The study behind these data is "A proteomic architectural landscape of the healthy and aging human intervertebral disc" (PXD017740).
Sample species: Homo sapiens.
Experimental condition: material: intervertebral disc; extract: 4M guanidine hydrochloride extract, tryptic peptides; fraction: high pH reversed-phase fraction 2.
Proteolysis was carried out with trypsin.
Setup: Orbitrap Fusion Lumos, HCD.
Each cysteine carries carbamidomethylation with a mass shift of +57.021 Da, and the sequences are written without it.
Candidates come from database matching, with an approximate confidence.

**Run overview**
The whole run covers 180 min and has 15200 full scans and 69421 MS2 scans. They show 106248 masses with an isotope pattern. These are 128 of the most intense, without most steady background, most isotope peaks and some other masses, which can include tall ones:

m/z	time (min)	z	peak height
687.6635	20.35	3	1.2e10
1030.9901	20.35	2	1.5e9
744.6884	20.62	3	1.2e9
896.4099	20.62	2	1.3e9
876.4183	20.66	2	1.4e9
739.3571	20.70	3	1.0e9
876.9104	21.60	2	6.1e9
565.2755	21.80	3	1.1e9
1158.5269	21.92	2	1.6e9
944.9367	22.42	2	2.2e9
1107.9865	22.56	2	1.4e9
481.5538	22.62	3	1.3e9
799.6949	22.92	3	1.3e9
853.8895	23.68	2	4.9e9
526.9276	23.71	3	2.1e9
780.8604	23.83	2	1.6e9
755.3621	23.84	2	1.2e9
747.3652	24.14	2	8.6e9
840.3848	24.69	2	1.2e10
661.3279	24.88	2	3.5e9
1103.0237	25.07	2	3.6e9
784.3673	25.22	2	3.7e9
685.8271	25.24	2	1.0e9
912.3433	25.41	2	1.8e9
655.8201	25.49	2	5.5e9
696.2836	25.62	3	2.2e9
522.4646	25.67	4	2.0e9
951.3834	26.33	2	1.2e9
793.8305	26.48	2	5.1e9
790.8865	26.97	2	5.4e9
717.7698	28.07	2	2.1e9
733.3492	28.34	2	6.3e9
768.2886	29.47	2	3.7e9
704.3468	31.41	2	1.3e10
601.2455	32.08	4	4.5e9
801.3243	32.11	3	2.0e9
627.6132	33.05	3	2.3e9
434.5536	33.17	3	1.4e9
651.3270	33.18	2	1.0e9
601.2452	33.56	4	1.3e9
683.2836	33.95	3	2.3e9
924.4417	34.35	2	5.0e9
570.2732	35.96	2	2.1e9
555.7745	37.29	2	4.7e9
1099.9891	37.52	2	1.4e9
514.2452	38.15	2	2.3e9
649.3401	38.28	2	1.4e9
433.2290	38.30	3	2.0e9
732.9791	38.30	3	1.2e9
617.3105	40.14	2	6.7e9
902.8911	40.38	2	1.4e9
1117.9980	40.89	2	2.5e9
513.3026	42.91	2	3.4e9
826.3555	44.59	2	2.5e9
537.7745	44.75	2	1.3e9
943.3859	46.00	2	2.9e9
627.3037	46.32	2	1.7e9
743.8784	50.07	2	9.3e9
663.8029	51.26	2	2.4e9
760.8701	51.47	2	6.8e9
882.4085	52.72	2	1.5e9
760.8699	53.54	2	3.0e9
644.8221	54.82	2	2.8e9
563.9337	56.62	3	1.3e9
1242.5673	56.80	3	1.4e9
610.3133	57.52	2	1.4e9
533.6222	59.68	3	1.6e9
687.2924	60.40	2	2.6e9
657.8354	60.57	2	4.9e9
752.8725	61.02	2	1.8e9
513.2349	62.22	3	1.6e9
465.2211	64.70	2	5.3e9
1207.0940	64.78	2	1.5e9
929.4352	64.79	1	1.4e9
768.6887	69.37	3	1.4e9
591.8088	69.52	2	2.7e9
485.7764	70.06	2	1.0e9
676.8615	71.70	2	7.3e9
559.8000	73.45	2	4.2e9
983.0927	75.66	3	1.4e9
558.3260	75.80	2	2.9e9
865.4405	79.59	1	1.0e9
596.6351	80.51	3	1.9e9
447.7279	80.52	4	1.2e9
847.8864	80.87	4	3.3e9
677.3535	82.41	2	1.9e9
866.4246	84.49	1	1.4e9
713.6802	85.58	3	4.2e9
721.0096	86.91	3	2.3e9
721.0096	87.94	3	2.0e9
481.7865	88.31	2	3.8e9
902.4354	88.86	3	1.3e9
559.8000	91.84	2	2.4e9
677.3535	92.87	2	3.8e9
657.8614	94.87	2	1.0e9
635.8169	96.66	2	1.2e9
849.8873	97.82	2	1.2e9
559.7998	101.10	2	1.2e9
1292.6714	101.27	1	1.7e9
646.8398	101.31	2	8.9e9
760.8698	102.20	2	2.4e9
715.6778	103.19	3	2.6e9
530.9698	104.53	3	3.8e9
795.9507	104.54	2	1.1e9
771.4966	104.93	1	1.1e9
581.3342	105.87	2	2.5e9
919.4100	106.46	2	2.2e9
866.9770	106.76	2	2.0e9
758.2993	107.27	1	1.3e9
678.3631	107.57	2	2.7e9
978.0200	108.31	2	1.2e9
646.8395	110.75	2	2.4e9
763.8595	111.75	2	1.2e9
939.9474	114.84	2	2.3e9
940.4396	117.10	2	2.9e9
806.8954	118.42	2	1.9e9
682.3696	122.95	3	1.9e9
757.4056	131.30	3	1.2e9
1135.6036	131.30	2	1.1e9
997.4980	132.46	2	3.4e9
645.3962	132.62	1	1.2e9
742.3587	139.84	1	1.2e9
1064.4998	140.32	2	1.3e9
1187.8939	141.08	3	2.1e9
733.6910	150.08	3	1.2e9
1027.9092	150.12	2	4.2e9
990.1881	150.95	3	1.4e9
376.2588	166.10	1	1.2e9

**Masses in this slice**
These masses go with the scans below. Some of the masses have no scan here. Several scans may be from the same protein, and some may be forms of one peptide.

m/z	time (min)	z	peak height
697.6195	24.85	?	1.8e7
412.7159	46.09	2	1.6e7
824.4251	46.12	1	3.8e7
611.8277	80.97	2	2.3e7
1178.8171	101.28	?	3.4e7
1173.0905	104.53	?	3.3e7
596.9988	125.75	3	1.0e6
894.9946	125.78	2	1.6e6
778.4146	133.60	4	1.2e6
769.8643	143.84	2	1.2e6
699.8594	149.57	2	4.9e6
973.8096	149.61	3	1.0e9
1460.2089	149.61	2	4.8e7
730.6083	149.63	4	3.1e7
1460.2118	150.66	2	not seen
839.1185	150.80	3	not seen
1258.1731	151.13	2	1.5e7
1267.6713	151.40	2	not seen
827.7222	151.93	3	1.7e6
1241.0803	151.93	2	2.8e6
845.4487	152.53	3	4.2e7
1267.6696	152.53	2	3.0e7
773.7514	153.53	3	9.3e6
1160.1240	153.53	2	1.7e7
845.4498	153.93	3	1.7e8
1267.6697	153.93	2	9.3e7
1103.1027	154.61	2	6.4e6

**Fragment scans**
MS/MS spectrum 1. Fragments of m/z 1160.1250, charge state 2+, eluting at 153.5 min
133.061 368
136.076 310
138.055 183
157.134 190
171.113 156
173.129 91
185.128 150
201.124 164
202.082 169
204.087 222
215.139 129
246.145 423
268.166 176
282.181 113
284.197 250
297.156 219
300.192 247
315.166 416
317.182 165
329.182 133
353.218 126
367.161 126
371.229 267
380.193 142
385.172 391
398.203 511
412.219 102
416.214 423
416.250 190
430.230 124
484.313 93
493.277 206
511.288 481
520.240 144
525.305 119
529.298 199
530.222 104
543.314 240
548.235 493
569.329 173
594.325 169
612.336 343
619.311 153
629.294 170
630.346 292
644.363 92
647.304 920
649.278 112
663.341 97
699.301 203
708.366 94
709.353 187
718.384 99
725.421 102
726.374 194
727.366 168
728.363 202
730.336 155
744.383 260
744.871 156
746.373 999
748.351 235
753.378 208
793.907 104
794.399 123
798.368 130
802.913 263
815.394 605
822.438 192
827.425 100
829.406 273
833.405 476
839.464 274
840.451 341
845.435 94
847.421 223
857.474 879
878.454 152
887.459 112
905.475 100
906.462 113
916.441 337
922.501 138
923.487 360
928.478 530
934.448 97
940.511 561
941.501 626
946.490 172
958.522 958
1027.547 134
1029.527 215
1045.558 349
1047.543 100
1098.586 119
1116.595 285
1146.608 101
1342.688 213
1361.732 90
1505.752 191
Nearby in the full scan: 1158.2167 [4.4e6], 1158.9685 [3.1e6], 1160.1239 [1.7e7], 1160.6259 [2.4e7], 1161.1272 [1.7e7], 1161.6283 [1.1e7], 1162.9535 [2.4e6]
Labelled peaks: 133.061 is y1, 246.145 is y2, 317.182 is y3, 416.250 is y4, 1361.732 is y13, 202.082 is b2, 315.166 is b3, 416.214 is b4, 529.298 is b5, 630.346 is b6, 744.383 is b7, 857.474 is b8, 958.522 is b9, 1342.688 is b13, 1505.752 is b14, 297.156 is b3-H2O, 398.203 is b4-H2O, 511.288 is b5-H2O, 612.336 is b6-H2O, 726.374 is b7-H2O, 727.366 is b7-NH3, 839.464 is b8-H2O, 840.451 is b8-NH3, 940.511 is b9-H2O, 941.501 is b9-NH3, 282.181 is int. VSI-H2O, 284.197 is int. IVA, 300.192 is int. VSI, 329.182 is int. LTN, 371.229 is int. SIVA, 385.172 is int. PGTE, 430.230 is int. TLTN, 548.235 is int. PGTEY, 647.304 is int. PGTEYV, 136.076 is immonium Y
Best candidate: NSITLTNLTPGTEYVVSIVALN - 99%

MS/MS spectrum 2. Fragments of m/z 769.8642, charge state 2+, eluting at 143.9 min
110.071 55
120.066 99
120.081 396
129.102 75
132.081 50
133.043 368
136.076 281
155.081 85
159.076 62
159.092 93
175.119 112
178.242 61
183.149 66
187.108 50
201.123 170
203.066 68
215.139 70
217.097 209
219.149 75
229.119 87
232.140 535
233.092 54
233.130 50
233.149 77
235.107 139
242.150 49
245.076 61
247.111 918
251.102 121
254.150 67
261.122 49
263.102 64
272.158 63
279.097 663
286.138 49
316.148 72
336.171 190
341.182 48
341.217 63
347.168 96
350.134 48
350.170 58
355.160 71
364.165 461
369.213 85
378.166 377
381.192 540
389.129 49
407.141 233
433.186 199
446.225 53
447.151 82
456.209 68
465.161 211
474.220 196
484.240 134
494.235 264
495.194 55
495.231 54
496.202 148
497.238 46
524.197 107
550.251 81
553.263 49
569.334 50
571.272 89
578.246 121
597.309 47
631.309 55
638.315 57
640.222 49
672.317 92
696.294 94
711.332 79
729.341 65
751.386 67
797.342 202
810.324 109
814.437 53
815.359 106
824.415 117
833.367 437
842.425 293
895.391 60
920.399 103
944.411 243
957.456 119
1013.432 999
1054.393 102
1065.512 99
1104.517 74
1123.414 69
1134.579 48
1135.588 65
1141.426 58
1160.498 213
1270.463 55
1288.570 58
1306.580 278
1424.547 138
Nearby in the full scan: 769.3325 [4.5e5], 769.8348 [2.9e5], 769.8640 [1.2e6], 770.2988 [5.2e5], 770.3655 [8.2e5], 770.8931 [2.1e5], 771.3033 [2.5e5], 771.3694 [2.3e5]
Labelled peaks: 120.066 is y1, 233.149 is y2, 1065.512 is y10, 159.076 is b2, 272.158 is b3, 474.220 is b5, 571.272 is b6, 672.317 is b7, 729.341 is b8, 842.425 is b9, 957.456 is b10, 1104.517 is b11, 1306.580 is b13, 215.139 is y2-H2O, 254.150 is b3-H2O, 456.209 is b5-H2O, 553.263 is b6-H2O, 711.332 is b8-H2O, 824.415 is b9-H2O, 1288.570 is b13-H2O, 446.225 is a5, 120.081 is immonium F
Best candidate: TGLDSPTGIDFSDIT - 99%

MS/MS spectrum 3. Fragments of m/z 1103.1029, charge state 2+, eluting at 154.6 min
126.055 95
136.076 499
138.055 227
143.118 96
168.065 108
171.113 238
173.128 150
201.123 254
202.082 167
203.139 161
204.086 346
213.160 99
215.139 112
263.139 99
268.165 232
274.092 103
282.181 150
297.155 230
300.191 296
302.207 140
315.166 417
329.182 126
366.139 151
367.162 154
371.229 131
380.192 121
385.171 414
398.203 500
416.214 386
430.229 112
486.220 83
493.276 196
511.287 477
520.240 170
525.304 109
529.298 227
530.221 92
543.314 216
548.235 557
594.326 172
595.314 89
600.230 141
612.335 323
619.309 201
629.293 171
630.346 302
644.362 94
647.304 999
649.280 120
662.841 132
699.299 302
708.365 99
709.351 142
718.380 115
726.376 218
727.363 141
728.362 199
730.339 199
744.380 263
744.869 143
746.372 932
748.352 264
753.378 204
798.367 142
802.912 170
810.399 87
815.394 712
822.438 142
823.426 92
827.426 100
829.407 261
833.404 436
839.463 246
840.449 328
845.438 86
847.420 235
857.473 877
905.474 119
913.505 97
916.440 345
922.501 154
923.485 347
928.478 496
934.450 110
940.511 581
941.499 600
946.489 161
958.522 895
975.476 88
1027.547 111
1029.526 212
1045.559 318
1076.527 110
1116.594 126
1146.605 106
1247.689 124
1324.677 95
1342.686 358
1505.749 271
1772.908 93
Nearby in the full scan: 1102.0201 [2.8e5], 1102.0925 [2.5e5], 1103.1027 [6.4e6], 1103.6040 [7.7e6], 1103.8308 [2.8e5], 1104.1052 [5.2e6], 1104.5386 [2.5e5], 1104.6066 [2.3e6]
Against scan 1, this peptide measures about 114.04 Da lighter. Recurring here: that scan's b3, b4, b5, b6, b8, b9, b13 and b14. Shifted by that mass: that scan's y3 to 203.139 (y2 here), y4 to 302.207 (y3 here), y13 to 1247.689 (y12 here).
Labelled peaks: 203.139 is y2, 302.207 is y3, 1247.689 is y12, 202.082 is b2, 315.166 is b3, 416.214 is b4, 529.298 is b5, 630.346 is b6, 857.473 is b8, 958.522 is b9, 1342.686 is b13, 1505.749 is b14, 297.155 is b3-H2O, 398.203 is b4-H2O, 511.287 is b5-H2O, 612.335 is b6-H2O, 726.376 is b7-H2O, 727.363 is b7-NH3, 839.463 is b8-H2O, 840.449 is b8-NH3, 940.511 is b9-H2O, 941.499 is b9-NH3, 1324.677 is b13-H2O, 1772.908 is b17-H2O, 282.181 is int. VSI-H2O, 300.191 is int. VSI, 329.182 is int. LTN, 371.229 is int. SIVA, 385.171 is int. PGTE, 430.229 is int. TLTN, 548.235 is int. PGTEY, 647.304 is int. PGTEYV, 136.076 is immonium Y
Best candidate: NSITLTNLTPGTEYVVSIVAL - 99%

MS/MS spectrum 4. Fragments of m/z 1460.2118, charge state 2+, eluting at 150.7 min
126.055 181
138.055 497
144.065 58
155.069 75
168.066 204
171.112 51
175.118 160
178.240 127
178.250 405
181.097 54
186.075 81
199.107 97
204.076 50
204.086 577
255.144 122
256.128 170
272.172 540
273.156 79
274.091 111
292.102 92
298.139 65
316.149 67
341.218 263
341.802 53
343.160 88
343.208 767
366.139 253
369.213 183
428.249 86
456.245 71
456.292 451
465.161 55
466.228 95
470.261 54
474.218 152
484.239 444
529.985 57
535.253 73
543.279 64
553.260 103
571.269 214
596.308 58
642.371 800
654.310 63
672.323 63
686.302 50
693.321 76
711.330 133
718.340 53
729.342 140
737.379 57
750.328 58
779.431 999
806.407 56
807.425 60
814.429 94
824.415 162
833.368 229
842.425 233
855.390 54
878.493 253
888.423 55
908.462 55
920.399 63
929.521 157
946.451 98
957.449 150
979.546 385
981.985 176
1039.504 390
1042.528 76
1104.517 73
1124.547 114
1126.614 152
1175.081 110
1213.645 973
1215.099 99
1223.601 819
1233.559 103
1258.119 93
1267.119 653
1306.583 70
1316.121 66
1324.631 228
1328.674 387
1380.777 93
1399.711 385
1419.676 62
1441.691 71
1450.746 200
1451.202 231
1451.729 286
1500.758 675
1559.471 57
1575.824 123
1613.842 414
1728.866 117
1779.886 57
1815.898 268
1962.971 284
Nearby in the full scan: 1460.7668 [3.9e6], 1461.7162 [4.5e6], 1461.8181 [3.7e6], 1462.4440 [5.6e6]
Compared with scan 2, this peptide measures about 1380.70 Da heavier. Shared peaks include scan 2's b5, b6, b7, b8, b9, b10, b11 and b13. Moved by the same mass: scan 2's y1 to 1500.758 (y13 here), y2 to 1613.842 (y14 here).
Labelled peaks: 175.118 is y1, 272.172 is y2, 343.208 is y3, 456.292 is y4, 642.371 is y5, 779.431 is y6, 878.493 is y7, 979.546 is y8, 1126.614 is y9, 1213.645 is y10, 1328.674 is y11, 1399.711 is y12, 1500.758 is y13, 1613.842 is y14, 807.425 is y14++, 1728.866 is y15, 1815.898 is y16, 908.462 is y16++, 1962.971 is y17, 981.985 is y17++, 1039.504 is y18++, 1124.547 is y20++, 1175.081 is y21++, 1223.601 is y22++, 1267.119 is y23++, 474.218 is b5, 571.269 is b6, 672.323 is b7, 729.342 is b8, 842.425 is b9, 957.449 is b10, 1104.517 is b11, 1306.583 is b13, 1419.676 is b14, 1324.631 is b25++, 255.144 is y2-NH3, 1215.099 is y22-NH3++, 1258.119 is y23-H2O++, 553.260 is b6-H2O, 654.310 is b7-H2O, 711.330 is b8-H2O, 824.415 is b9-H2O, 1316.121 is b25-NH3++, 543.279 is a6, 814.429 is a9, 1451.202 is precursor-H2O++, 171.112 is int. GL, 181.097 is int. PT-H2O, 199.107 is int. PT, 256.128 is int. PTG, 298.139 is int. LDS-H2O, 316.149 is int. LDS, 343.160 is int. SPTG, 369.213 is int. PTGI, 465.161 is int. DFSD, 484.239 is int. PTGID
Best candidate: TGLDSPTGIDFSDITAN(deam)SFTVHWIAPR - 99%

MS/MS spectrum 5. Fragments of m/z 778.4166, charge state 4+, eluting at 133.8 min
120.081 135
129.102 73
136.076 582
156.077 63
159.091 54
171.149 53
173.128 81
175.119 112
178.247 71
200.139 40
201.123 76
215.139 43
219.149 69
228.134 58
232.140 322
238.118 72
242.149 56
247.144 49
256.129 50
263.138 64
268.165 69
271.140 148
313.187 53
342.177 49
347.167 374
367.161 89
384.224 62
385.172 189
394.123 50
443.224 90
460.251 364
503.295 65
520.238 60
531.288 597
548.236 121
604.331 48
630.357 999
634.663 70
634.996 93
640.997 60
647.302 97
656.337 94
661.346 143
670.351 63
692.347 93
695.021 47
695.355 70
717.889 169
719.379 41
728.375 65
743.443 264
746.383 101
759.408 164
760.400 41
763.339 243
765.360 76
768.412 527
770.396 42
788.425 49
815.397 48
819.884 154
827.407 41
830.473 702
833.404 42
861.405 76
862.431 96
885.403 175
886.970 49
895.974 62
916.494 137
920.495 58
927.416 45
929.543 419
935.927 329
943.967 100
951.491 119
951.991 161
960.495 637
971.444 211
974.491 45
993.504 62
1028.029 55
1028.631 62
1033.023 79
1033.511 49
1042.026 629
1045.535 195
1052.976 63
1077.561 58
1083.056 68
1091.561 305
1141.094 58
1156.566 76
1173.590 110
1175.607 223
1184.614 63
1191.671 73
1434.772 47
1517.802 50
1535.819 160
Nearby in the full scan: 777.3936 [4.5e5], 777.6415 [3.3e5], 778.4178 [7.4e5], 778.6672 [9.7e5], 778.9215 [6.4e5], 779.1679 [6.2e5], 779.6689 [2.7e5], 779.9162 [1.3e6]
Labelled peaks: 175.119 is y1, 232.140 is y2, 347.167 is y3, 460.251 is y4, 531.288 is y5, 630.357 is y6, 743.443 is y7, 830.473 is y8, 929.543 is y9, 1191.671 is y11, 788.425 is y15++, 692.347 is b6, 993.504 is b9, 604.331 is b11++, 661.346 is b12++, 1434.772 is b13, 717.889 is b13++, 1535.819 is b14, 768.412 is b14++, 895.974 is b17++, 960.495 is b18++, 1042.026 is b19++, 695.021 is b19+++, 1091.561 is b20++, 1141.094 is b21++, 1184.614 is b22++, 443.224 is y4-NH3, 1517.802 is b14-H2O, 759.408 is b14-H2O++, 886.970 is b17-H2O++, 951.491 is b18-H2O++, 1033.023 is b19-H2O++, 1033.511 is b19-NH3++, 1083.056 is b20-NH3++, 1175.607 is b22-H2O++, 173.128 is int. SI-CO, 200.139 is int. NL-CO, 201.123 is int. SI, 215.139 is int. IT, 228.134 is int. NL, 238.118 is int. TPG-H2O, 256.129 is int. TPG, 263.138 is int. YV, 385.172 is int. PGTE, 548.236 is int. PGTEY, 647.302 is int. PGTEYV, 136.076 is immonium Y, 695.355 is b19+++ iso1, 951.991 is b18-H2O++ iso1
Best candidate: VPHSRN(deam)SITLTNLTPGTEYVVSIVALN(deam)GR - 90%

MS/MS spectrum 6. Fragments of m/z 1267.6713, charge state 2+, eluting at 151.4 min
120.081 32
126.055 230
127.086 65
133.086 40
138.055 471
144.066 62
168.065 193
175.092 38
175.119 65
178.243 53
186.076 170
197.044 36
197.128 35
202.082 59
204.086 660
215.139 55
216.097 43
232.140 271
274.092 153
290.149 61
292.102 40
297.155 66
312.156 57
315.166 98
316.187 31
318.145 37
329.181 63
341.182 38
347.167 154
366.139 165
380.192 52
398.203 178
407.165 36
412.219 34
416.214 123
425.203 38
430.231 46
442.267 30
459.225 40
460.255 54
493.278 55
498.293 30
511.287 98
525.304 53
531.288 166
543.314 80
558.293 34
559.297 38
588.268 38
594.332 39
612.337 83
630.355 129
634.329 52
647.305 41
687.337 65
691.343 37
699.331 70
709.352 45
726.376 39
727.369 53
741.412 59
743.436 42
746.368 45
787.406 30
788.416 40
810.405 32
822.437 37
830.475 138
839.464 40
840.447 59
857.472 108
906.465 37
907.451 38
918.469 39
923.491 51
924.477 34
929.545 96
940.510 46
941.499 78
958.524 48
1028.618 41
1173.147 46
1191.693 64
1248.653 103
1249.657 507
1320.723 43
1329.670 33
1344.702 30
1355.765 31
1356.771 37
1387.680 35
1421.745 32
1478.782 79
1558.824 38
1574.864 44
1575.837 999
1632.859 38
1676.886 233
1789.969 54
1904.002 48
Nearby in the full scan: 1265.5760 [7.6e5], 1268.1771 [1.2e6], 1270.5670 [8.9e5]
Labelled peaks: 175.119 is y1, 232.140 is y2, 347.167 is y3, 460.255 is y4, 531.288 is y5, 743.436 is y7, 830.475 is y8, 929.545 is y9, 1028.618 is y10, 1320.723 is y12, 1478.782 is y14, 1575.837 is y15, 788.416 is y15++, 1676.886 is y16, 1789.969 is y17, 202.082 is b2, 315.166 is b3, 416.214 is b4, 857.472 is b8, 958.524 is b9, 1904.002 is b18, 1558.824 is y15-NH3, 297.155 is b3-H2O, 398.203 is b4-H2O, 511.287 is b5-H2O, 612.337 is b6-H2O, 726.376 is b7-H2O, 727.369 is b7-NH3, 839.464 is b8-H2O, 840.447 is b8-NH3, 940.510 is b9-H2O, 941.499 is b9-NH3, 197.128 is int. IT-H2O, 215.139 is int. IT, 216.097 is int. TN, 316.187 is int. TLT, 329.181 is int. LTN, 430.231 is int. TLTN, 442.267 is int. LTNL, 647.305 is int. PGTEYV
Best candidate: NSITLTNLTPGTEYVVSIVALN(deam)GR with an M+1 precursor - 90%

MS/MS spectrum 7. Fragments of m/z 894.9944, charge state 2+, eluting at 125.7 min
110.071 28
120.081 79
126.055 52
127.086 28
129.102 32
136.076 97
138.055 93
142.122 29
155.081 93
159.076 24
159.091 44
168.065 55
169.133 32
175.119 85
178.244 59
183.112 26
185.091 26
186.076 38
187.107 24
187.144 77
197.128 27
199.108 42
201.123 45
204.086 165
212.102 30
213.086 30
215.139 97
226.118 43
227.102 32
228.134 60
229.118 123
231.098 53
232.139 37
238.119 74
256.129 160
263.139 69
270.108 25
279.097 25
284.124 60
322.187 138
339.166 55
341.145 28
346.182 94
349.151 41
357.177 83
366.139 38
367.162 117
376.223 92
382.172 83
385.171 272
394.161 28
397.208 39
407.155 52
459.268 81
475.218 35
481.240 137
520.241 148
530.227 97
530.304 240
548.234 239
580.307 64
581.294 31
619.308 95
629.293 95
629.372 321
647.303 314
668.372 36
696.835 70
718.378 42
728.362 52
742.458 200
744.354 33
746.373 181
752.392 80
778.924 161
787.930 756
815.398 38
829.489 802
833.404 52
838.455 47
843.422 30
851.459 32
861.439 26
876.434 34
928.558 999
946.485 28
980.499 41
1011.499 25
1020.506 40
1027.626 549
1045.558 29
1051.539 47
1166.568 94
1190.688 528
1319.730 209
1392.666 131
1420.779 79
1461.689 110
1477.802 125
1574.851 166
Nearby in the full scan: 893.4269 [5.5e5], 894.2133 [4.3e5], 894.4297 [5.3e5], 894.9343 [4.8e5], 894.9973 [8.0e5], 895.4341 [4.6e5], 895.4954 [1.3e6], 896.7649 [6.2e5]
Labelled peaks: 175.119 is y1, 232.139 is y2, 346.182 is y3, 459.268 is y4, 530.304 is y5, 629.372 is y6, 742.458 is y7, 829.489 is y8, 928.558 is y9, 1027.626 is y10, 1190.688 is y11, 1319.730 is y12, 1420.779 is y13, 1477.802 is y14, 1574.851 is y15, 787.930 is y15++, 838.455 is y16++, 215.139 is b2, 861.439 is b8, 778.924 is y15-H2O++, 197.128 is b2-H2O, 581.294 is b6-H2O, 744.354 is b7-H2O, 843.422 is b8-H2O, 187.144 is a2, 127.086 is int. PG-CO, 155.081 is int. PG, 159.076 is int. GT, 183.112 is int. SI-H2O, 187.107 is int. VS, 199.108 is int. TP, 201.123 is int. SI, 213.086 is int. TE-H2O, 228.134 is int. LN, 231.098 is int. TE, 238.119 is int. TPG-H2O, 256.129 is int. TPG, 263.139 is int. YV, 357.177 is int. TPGT, 385.171 is int. PGTE, 394.161 is int. TEY, 548.234 is int. PGTEY, 647.303 is int. PGTEYV, 136.076 is immonium Y
Best candidate: LTPGTEYVVSIVALNGR - 99%

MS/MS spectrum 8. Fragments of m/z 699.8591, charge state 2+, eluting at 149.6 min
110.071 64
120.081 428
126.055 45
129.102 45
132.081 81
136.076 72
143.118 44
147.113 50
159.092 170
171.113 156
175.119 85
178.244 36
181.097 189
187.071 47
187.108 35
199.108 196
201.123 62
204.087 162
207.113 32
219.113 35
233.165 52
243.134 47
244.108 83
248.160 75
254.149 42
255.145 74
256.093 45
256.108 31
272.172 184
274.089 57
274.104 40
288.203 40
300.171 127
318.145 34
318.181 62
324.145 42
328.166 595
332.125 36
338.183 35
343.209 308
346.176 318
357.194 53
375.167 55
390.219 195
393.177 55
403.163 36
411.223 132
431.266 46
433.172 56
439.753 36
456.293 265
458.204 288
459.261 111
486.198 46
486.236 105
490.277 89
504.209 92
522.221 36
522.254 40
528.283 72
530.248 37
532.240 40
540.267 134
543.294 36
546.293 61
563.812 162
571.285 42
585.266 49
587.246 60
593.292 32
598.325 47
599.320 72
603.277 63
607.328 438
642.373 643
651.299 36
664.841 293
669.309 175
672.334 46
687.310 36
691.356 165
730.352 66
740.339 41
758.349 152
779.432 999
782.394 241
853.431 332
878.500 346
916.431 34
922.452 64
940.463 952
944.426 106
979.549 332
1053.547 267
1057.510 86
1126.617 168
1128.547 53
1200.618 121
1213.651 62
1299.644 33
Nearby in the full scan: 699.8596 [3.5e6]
Against scan 4, this peptide measures about 1520.71 Da lighter. Recurring here: that scan's y3, y4, y5, y6, y7, y8, y9 and y10.
Labelled peaks: 175.119 is y1, 272.172 is y2, 343.209 is y3, 456.293 is y4, 642.373 is y5, 779.432 is y6, 390.219 is y6++, 878.500 is y7, 439.753 is y7++, 979.549 is y8, 490.277 is y8++, 1126.617 is y9, 563.812 is y9++, 1213.651 is y10, 607.328 is y10++, 255.145 is y2-NH3, 598.325 is y10-H2O++, 256.093 is b3-NH3, 403.163 is b4-NH3, 504.209 is b5-NH3, 603.277 is b6-NH3, 740.339 is b7-NH3, 691.356 is precursor-NH3++, 201.123 is int. TV, 300.171 is int. WI, 324.145 is int. HW, 338.183 is int. TVH, 110.071 is immonium H, 120.081 is immonium F, 159.092 is immonium W
Best candidate: ANSFTVHWIAPR - 90%

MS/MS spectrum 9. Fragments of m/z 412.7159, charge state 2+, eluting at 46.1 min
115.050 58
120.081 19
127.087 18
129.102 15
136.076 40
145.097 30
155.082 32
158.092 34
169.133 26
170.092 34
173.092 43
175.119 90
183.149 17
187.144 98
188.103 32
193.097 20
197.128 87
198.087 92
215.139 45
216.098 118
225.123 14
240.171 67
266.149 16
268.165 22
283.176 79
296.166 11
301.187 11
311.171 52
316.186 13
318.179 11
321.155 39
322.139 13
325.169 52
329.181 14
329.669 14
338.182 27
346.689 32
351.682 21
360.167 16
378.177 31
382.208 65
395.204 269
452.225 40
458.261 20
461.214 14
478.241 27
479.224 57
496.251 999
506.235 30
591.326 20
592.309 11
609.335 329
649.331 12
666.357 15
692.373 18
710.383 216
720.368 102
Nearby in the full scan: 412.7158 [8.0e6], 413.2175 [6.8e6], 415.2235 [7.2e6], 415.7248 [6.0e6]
Labelled peaks: 175.119 is y1, 338.182 is y2, 395.204 is y3, 496.251 is y4, 609.335 is y5, 710.383 is y6, 115.050 is b1, 216.098 is b2, 329.181 is b3, 158.092 is y1-NH3, 321.155 is y2-NH3, 378.177 is y3-NH3, 478.241 is y4-H2O, 479.224 is y4-NH3, 591.326 is y5-H2O, 592.309 is y5-NH3, 296.166 is y5-H2O++, 692.373 is y6-H2O, 346.689 is y6-H2O++, 198.087 is b2-H2O, 311.171 is b3-H2O, 188.103 is a2, 301.187 is a3, 187.144 is int. TI-CO, 197.128 is int. TI-H2O, 215.139 is int. TI, 316.186 is int. TIT, 322.139 is int. TGY, 136.076 is immonium Y
Best candidate: (carb)-ATITGYR - 90%

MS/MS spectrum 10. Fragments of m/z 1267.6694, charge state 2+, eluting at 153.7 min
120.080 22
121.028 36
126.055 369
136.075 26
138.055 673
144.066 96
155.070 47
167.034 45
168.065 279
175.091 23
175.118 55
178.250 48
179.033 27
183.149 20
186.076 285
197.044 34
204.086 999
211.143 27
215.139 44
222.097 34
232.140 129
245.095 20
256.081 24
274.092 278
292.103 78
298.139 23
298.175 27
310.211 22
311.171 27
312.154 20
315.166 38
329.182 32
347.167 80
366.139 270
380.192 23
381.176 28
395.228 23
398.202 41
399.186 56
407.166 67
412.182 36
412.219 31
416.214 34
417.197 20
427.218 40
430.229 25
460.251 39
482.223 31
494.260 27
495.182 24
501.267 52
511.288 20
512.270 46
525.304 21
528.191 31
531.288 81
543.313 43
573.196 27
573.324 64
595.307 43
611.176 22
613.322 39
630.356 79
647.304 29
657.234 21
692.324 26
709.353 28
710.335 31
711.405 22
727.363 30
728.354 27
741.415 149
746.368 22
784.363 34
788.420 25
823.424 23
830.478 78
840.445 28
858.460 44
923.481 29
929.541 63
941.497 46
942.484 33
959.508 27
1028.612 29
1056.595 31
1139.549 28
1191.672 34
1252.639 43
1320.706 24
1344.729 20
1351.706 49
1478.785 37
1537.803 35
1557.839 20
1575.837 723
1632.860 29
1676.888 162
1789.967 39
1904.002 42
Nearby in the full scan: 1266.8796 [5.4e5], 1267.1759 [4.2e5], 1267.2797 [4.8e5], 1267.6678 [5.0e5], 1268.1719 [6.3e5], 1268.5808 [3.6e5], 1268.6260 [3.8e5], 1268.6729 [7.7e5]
Labelled peaks: 175.118 is y1, 232.140 is y2, 347.167 is y3, 460.251 is y4, 531.288 is y5, 830.478 is y8, 929.541 is y9, 1028.612 is y10, 1191.672 is y11, 1320.706 is y12, 1478.785 is y14, 1575.837 is y15, 788.420 is y15++, 1676.888 is y16, 1789.967 is y17, 315.166 is b3, 416.214 is b4, 858.460 is b8, 959.508 is b9, 1557.839 is y15-H2O, 298.139 is b3-NH3, 398.202 is b4-H2O, 399.186 is b4-NH3, 511.288 is b5-H2O, 512.270 is b5-NH3, 613.322 is b6-NH3, 727.363 is b7-H2O, 840.445 is b8-H2O, 941.497 is b9-H2O, 942.484 is b9-NH3, 427.218 is int. N(deam)LTP, 647.304 is int. PGTEYV, 136.075 is immonium Y
Best candidate: NSITLTN(deam)LTPGTEYVVSIVALN(deam)GR - 30%; alternatively N(deam)SITLTNLTPGTEYVVSIVALN(deam)GR - 5%; alternatively other - 65%

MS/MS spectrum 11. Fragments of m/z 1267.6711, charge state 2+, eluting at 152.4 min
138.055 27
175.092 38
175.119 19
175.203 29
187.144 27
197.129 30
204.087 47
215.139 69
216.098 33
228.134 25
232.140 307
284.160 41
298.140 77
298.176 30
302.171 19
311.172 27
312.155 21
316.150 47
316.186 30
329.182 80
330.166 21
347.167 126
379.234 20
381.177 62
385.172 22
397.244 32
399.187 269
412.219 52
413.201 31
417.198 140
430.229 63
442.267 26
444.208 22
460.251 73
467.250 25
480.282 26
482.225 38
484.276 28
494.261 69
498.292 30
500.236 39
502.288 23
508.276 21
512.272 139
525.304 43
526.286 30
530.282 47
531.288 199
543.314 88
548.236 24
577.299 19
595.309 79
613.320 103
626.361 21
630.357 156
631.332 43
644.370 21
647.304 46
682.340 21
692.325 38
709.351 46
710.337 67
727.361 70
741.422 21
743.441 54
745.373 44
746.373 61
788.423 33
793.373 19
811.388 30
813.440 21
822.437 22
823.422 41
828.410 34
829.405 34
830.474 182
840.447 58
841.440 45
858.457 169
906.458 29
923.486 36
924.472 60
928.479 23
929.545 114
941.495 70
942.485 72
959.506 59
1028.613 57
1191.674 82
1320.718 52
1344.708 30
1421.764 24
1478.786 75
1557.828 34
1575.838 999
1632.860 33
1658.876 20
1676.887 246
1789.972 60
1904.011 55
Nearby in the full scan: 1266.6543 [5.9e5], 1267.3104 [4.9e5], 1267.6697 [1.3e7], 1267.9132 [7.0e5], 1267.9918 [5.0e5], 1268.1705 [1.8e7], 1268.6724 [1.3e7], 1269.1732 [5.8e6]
Against scan 5, the neutral mass is about 576.31 Da lighter. Recurring here: that scan's y4, y5, y6, y7, y8, y9, y11 and y15++. Moved by the same mass: that scan's b9 to 417.198 (b4 here), b13 to 858.457 (b8 here), b14 to 959.506 (b9 here).
Labelled peaks: 175.119 is y1, 232.140 is y2, 347.167 is y3, 460.251 is y4, 531.288 is y5, 630.357 is y6, 743.441 is y7, 830.474 is y8, 929.545 is y9, 1028.613 is y10, 1191.674 is y11, 1320.718 is y12, 1421.764 is y13, 1478.786 is y14, 1575.838 is y15, 788.423 is y15++, 1676.887 is y16, 1789.972 is y17, 1904.011 is y18, 316.150 is b3, 417.198 is b4, 530.282 is b5, 631.332 is b6, 745.373 is b7, 858.457 is b8, 959.506 is b9, 813.440 is y8-NH3, 1557.828 is y15-H2O, 1658.876 is y16-H2O, 298.140 is b3-H2O, 399.187 is b4-H2O, 512.272 is b5-H2O, 613.320 is b6-H2O, 727.361 is b7-H2O, 840.447 is b8-H2O, 941.495 is b9-H2O, 942.485 is b9-NH3, 502.288 is a5, 187.144 is int. IT-CO, 197.129 is int. IT-H2O, 215.139 is int. IT, 216.098 is int. TN, 228.134 is int. NL, 284.160 is int. SIT-H2O, 298.176 is int. TLT-H2O, 302.171 is int. SIT, 311.172 is int. LTN-H2O, 316.186 is int. TLT, 329.182 is int. LTN, 385.172 is int. PGTE, 430.229 is int. TLTN, 442.267 is int. LTNL, 548.236 is int. PGTEY, 647.304 is int. PGTEYV
Best candidate: N(deam)SITLTNLTPGTEYVVSIVALN(deam)GR - 98%

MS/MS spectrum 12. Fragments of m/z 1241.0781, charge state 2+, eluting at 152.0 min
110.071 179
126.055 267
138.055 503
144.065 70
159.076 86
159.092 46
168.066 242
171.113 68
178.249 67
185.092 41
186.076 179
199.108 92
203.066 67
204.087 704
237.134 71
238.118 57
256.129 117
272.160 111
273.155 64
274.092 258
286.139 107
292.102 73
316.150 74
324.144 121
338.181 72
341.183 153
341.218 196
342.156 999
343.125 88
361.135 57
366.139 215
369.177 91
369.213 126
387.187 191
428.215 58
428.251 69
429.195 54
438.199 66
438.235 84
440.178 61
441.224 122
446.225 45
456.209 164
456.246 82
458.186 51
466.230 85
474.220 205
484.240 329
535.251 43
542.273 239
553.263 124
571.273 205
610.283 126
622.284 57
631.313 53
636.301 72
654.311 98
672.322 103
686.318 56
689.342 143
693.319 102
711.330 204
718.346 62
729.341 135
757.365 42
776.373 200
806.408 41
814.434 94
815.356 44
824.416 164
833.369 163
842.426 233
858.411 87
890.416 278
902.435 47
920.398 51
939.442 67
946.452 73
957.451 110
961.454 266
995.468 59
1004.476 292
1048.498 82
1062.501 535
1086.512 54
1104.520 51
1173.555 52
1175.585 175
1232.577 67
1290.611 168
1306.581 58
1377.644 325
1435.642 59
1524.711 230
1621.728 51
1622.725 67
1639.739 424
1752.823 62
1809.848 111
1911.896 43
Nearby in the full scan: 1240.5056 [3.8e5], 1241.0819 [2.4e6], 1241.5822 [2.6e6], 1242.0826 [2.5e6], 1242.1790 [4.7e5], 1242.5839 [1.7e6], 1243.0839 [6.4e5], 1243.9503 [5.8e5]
Compared with scan 2, this peptide measures about 942.43 Da heavier. Recurring here: scan 2's b5, b6, b7, b8, b9, b10, b11 and b13. Moved by the same mass: that scan's y1 to 1062.501 (y9 here), y2 to 1175.585 (y10 here).
Labelled peaks: 342.156 is y2, 441.224 is y3, 542.273 is y4, 689.342 is y5, 776.373 is y6, 890.416 is y7, 961.454 is y8, 1062.501 is y9, 1175.585 is y10, 1290.611 is y11, 1377.644 is y12, 1524.711 is y13, 1639.739 is y14, 1752.823 is y15, 1809.848 is y16, 1004.476 is y18++, 159.076 is b2, 272.160 is b3, 387.187 is b4, 474.220 is b5, 571.273 is b6, 672.322 is b7, 729.341 is b8, 842.426 is b9, 957.451 is b10, 1104.520 is b11, 1306.581 is b13, 324.144 is y2-H2O, 1621.728 is y14-H2O, 1622.725 is y14-NH3, 995.468 is y18-H2O++, 369.177 is b4-H2O, 456.209 is b5-H2O, 553.263 is b6-H2O, 654.311 is b7-H2O, 711.330 is b8-H2O, 824.416 is b9-H2O, 939.442 is b10-H2O, 1086.512 is b11-H2O, 446.225 is a5, 814.434 is a9, 1232.577 is precursor-NH3++, 171.113 is int. GL, 185.092 is int. SP, 199.108 is int. PT, 203.066 is int. DS, 237.134 is int. VH, 238.118 is int. PTG-H2O, 256.129 is int. PTG, 286.139 is int. GLD, 316.150 is int. LDS, 338.181 is int. TVH, 369.213 is int. PTGI, 484.240 is int. PTGID, 631.313 is int. PTGIDF, 110.071 is immonium H, 159.092 is immonium W
Best candidate: TGLDSPTGIDFSDITANSFTVHW - 99%

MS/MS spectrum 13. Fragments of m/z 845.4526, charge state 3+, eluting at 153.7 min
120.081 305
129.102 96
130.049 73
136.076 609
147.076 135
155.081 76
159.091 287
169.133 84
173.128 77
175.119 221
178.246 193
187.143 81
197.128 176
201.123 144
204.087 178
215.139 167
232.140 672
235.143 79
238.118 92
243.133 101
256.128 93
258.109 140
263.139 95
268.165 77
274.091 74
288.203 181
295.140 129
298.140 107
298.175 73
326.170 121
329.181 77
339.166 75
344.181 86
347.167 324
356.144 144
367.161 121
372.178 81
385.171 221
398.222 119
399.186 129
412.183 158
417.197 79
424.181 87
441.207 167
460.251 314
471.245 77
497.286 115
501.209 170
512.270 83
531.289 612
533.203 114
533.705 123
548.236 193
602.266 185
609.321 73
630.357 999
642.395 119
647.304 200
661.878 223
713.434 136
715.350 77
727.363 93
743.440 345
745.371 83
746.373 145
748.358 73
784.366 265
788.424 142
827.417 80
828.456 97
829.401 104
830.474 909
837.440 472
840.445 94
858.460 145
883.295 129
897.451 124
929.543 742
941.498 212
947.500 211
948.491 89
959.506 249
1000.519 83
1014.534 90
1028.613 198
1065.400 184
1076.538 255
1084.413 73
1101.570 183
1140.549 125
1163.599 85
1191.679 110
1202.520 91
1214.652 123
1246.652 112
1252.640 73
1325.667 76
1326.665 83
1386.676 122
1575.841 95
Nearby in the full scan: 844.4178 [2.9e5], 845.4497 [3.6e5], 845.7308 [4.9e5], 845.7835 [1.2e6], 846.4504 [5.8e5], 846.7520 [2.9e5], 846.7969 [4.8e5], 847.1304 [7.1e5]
Same neutral mass as scan 11, at another charge. Recurring here: that scan's y6, y7, y8, y9, y10, y11, y15 and y15++.
Labelled peaks: 175.119 is y1, 232.140 is y2, 347.167 is y3, 460.251 is y4, 531.289 is y5, 630.357 is y6, 743.440 is y7, 830.474 is y8, 929.543 is y9, 1028.613 is y10, 1191.679 is y11, 1575.841 is y15, 788.424 is y15++, 417.197 is b4, 745.371 is b7, 858.460 is b8, 959.506 is b9, 298.140 is b3-H2O, 399.186 is b4-H2O, 512.270 is b5-H2O, 727.363 is b7-H2O, 840.445 is b8-H2O, 941.498 is b9-H2O, 1325.667 is b13-H2O, 155.081 is int. PG, 173.128 is int. SI-CO, 187.143 is int. IT-CO, 197.128 is int. IT-H2O, 201.123 is int. SI, 215.139 is int. IT, 235.143 is int. YV-CO, 238.118 is int. TPG-H2O, 256.128 is int. TPG, 263.139 is int. YV, 329.181 is int. LTN, 385.171 is int. PGTE, 548.236 is int. PGTEY, 647.304 is int. PGTEYV, 136.076 is immonium Y, 1326.665 is b13-H2O iso1
Best candidate: N(deam)SITLTNLTPGTEYVVSIVALN(deam)GR - 98%

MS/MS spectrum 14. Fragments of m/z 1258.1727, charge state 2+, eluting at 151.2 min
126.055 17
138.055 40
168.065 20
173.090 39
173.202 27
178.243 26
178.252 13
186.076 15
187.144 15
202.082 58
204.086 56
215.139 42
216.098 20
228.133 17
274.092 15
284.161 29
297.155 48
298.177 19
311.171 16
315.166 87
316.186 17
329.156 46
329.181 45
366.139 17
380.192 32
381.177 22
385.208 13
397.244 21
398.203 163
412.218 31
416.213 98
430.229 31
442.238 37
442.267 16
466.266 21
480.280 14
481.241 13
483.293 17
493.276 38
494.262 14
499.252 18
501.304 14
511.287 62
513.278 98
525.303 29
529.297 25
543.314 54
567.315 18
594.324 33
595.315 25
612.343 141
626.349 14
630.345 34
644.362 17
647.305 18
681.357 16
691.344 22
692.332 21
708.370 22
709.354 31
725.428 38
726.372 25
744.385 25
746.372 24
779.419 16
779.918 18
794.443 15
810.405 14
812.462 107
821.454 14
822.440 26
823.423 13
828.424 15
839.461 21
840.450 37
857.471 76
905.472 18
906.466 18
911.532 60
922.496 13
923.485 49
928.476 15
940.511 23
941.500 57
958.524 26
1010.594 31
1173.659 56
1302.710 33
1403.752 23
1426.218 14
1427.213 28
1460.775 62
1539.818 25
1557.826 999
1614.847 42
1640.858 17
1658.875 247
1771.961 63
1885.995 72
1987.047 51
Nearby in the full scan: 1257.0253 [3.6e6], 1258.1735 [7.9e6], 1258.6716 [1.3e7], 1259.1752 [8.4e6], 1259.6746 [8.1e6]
Compared with scan 1, this peptide measures about 196.10 Da heavier. The peaks in common include scan 1's b2, b3, b4, b5, b6, b7, b8 and b9. Shifted by that mass: scan 1's y1 to 329.156 (y3 here), y2 to 442.238 (y4 here), y3 to 513.278 (y5 here), y4 to 612.343 (y6 here), y13 to 1557.826 (y15 here).
Labelled peaks: 329.156 is y3, 442.238 is y4, 513.278 is y5, 612.343 is y6, 725.428 is y7, 812.462 is y8, 911.532 is y9, 1010.594 is y10, 1173.659 is y11, 1302.710 is y12, 1403.752 is y13, 1460.775 is y14, 1557.826 is y15, 779.419 is y15++, 1658.875 is y16, 1771.961 is y17, 1885.995 is y18, 1987.047 is y19, 202.082 is b2, 315.166 is b3, 416.213 is b4, 529.297 is b5, 630.345 is b6, 744.385 is b7, 857.471 is b8, 958.524 is b9, 595.315 is y6-NH3, 1539.818 is y15-H2O, 1640.858 is y16-H2O, 297.155 is b3-H2O, 398.203 is b4-H2O, 511.287 is b5-H2O, 726.372 is b7-H2O, 839.461 is b8-H2O, 840.450 is b8-NH3, 940.511 is b9-H2O, 941.500 is b9-NH3, 501.304 is a5, 187.144 is int. IT-CO, 215.139 is int. IT, 216.098 is int. TN, 228.133 is int. NL, 298.177 is int. TLT-H2O, 311.171 is int. LTN-H2O, 316.186 is int. TLT, 329.181 is int. LTN, 430.229 is int. TLTN, 442.267 is int. LTNL, 647.305 is int. PGTEYV, 779.918 is y15++ iso1
Best candidate: NSITLTNLTPGTEYVVSIVALN(-nh3)GR - 70%; alternatively other - 30%

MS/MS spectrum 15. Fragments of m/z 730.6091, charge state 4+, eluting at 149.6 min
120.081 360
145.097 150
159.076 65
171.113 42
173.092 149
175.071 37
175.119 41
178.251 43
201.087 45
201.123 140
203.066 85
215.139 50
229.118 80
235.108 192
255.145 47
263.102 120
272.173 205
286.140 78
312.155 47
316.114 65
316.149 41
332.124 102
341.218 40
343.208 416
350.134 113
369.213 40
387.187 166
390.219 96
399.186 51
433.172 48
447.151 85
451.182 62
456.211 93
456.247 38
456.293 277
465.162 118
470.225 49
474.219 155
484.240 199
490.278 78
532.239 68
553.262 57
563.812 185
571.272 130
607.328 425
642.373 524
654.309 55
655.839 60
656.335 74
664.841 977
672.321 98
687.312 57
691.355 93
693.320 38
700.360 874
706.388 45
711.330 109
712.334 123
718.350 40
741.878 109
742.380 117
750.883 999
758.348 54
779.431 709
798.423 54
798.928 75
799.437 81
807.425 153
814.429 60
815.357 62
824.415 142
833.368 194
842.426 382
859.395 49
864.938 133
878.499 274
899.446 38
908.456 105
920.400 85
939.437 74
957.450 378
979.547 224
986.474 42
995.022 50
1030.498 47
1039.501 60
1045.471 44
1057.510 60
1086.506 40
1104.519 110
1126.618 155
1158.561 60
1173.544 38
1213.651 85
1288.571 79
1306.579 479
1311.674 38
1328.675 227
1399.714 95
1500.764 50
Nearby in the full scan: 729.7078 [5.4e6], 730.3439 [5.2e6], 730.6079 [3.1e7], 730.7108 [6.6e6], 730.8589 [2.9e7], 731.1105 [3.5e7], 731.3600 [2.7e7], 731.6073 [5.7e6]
The same neutral mass as scan 4, in a different charge state. Shared peaks include that scan's y9, y10, y11, y12, y13, y14++, y16++ and y18++.
Labelled peaks: 175.119 is y1, 272.173 is y2, 343.208 is y3, 456.293 is y4, 642.373 is y5, 779.431 is y6, 390.219 is y6++, 878.499 is y7, 979.547 is y8, 490.278 is y8++, 1126.618 is y9, 563.812 is y9++, 1213.651 is y10, 607.328 is y10++, 1328.675 is y11, 664.841 is y11++, 1399.714 is y12, 700.360 is y12++, 1500.764 is y13, 750.883 is y13++, 807.425 is y14++, 864.938 is y15++, 908.456 is y16++, 1039.501 is y18++, 159.076 is b2, 387.187 is b4, 474.219 is b5, 571.272 is b6, 672.321 is b7, 842.426 is b9, 957.450 is b10, 1104.519 is b11, 1306.579 is b13, 255.145 is y2-NH3, 655.839 is y11-H2O++, 691.355 is y12-H2O++, 741.878 is y13-H2O++, 798.423 is y14-H2O++, 899.446 is y16-H2O++, 1030.498 is y18-H2O++, 456.211 is b5-H2O, 553.262 is b6-H2O, 654.309 is b7-H2O, 711.330 is b8-H2O, 824.415 is b9-H2O, 939.437 is b10-H2O, 1086.506 is b11-H2O, 1173.544 is b12-H2O, 1288.571 is b13-H2O, 814.429 is a9, 145.097 is int. TA-CO, 171.113 is int. GL, 173.092 is int. TA, 175.071 is int. DS-CO, 201.123 is int. TV, 203.066 is int. DS, 215.139 is int. IT, 229.118 is int. LD, 235.108 is int. FS, 263.102 is int. DF, 286.140 is int. GLD, 316.149 is int. LDS, 332.124 is int. DFS-H2O, 350.134 is int. DFS, 369.213 is int. PTGI, 451.182 is int. N(deam)SFT, 465.162 is int. DFSD, 484.240 is int. PTGID, 120.081 is immonium F, 656.335 is y11-H2O++ iso1, 742.380 is y13-H2O++ iso1, 798.928 is y14-H2O++ iso1, 799.437 is y14-H2O++ iso2
Best candidate: TGLDSPTGIDFSDITAN(deam)SFTVHWIAPR - 99%

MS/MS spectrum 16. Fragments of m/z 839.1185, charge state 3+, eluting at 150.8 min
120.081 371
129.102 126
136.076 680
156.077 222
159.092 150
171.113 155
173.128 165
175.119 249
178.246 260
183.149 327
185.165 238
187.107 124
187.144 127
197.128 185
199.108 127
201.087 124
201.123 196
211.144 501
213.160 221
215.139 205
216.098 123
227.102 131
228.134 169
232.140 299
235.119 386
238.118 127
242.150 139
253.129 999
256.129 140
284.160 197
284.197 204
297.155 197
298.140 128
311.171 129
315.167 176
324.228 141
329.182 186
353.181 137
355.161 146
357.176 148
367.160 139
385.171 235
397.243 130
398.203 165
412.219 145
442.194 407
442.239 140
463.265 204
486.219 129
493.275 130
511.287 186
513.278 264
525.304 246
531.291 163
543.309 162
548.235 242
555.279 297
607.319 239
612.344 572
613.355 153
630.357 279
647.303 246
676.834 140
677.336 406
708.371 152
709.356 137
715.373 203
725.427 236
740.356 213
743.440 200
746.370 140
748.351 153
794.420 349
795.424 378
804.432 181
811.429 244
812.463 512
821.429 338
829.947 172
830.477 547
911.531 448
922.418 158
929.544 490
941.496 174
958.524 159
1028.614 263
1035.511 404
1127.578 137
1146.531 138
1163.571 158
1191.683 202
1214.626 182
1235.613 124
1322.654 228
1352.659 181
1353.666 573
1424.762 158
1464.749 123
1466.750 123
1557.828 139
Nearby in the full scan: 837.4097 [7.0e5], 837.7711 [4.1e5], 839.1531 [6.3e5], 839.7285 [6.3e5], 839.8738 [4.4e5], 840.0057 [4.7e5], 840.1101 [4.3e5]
Compared with scan 1, the neutral mass is about 196.10 Da heavier. Shared peaks include scan 1's b3 and b9. Moved by the same mass: scan 1's y2 to 442.239 (y4 here), y3 to 513.278 (y5 here), y4 to 612.344 (y6 here), y13 to 1557.828 (y15 here).
Labelled peaks: 175.119 is y1, 232.140 is y2, 442.239 is y4, 513.278 is y5, 612.344 is y6, 725.427 is y7, 812.463 is y8, 911.531 is y9, 1557.828 is y15, 829.947 is y16++, 315.167 is b3, 958.524 is b9, 821.429 is y16-NH3++, 297.155 is b3-H2O, 298.140 is b3-NH3, 398.203 is b4-H2O, 511.287 is b5-H2O, 941.496 is b9-NH3, 238.118 is int. TPG-H2O, 256.129 is int. TPG, 284.197 is int. IVA, 311.171 is int. LTN-H2O, 329.182 is int. LTN, 357.176 is int. TPGT, 385.171 is int. PGTE, 548.235 is int. PGTEY, 647.303 is int. PGTEYV, 136.076 is immonium Y
Best candidate: NSITLTNLTPGTEYVVSIVALN(-nh3)GR - 70%; alternatively other - 30%

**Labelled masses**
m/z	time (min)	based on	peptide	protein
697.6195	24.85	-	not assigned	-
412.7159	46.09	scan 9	(carb)-ATITGYR	FN1
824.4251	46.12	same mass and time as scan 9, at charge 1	(carb)-ATITGYR	FN1
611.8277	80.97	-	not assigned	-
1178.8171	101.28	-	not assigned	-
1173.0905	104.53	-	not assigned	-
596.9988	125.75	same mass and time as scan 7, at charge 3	LTPGTEYVVSIVALNGR	FN1
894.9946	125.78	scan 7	LTPGTEYVVSIVALNGR	FN1
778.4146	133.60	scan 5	VPHSRN(deam)SITLTNLTPGTEYVVSIVALN(deam)GR	FN1
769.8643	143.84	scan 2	TGLDSPTGIDFSDIT	FN1
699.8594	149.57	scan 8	ANSFTVHWIAPR	FN1
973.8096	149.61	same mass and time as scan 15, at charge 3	TGLDSPTGIDFSDITAN(deam)SFTVHWIAPR	FN1
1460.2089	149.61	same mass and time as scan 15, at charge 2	TGLDSPTGIDFSDITAN(deam)SFTVHWIAPR	FN1
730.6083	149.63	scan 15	TGLDSPTGIDFSDITAN(deam)SFTVHWIAPR	FN1
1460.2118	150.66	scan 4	TGLDSPTGIDFSDITAN(deam)SFTVHWIAPR	FN1
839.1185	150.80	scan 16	NSITLTNLTPGTEYVVSIVALN(-nh3)GR (uncertain)	FN1, if the peptide is right
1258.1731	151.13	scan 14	NSITLTNLTPGTEYVVSIVALN(-nh3)GR (uncertain)	FN1, if the peptide is right
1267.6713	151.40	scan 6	NSITLTNLTPGTEYVVSIVALN(deam)GR with an M+1 precursor	FN1
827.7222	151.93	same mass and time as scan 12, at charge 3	TGLDSPTGIDFSDITANSFTVHW	FN1
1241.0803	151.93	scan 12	TGLDSPTGIDFSDITANSFTVHW	FN1
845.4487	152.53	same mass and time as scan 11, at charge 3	N(deam)SITLTNLTPGTEYVVSIVALN(deam)GR	FN1
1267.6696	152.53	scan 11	N(deam)SITLTNLTPGTEYVVSIVALN(deam)GR	FN1
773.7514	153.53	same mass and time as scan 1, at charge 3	NSITLTNLTPGTEYVVSIVALN	FN1
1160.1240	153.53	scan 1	NSITLTNLTPGTEYVVSIVALN	FN1
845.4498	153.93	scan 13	N(deam)SITLTNLTPGTEYVVSIVALN(deam)GR	FN1
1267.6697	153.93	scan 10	NSITLTN(deam)LTPGTEYVVSIVALN(deam)GR (only a guess)	FN1, if the peptide is right
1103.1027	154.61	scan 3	NSITLTNLTPGTEYVVSIVAL	FN1

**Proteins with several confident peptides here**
- Scans 1, 2, 3, 4, 5, 6, 7, 8, 9, 11, 12, 13 and 15: 10 peptides of Fibronectin (FN1, P02751). These scans cover residues 1447-1480 and 1497-1525 of its 2477 residues. Scans 10, 14 and 16 may belong here too.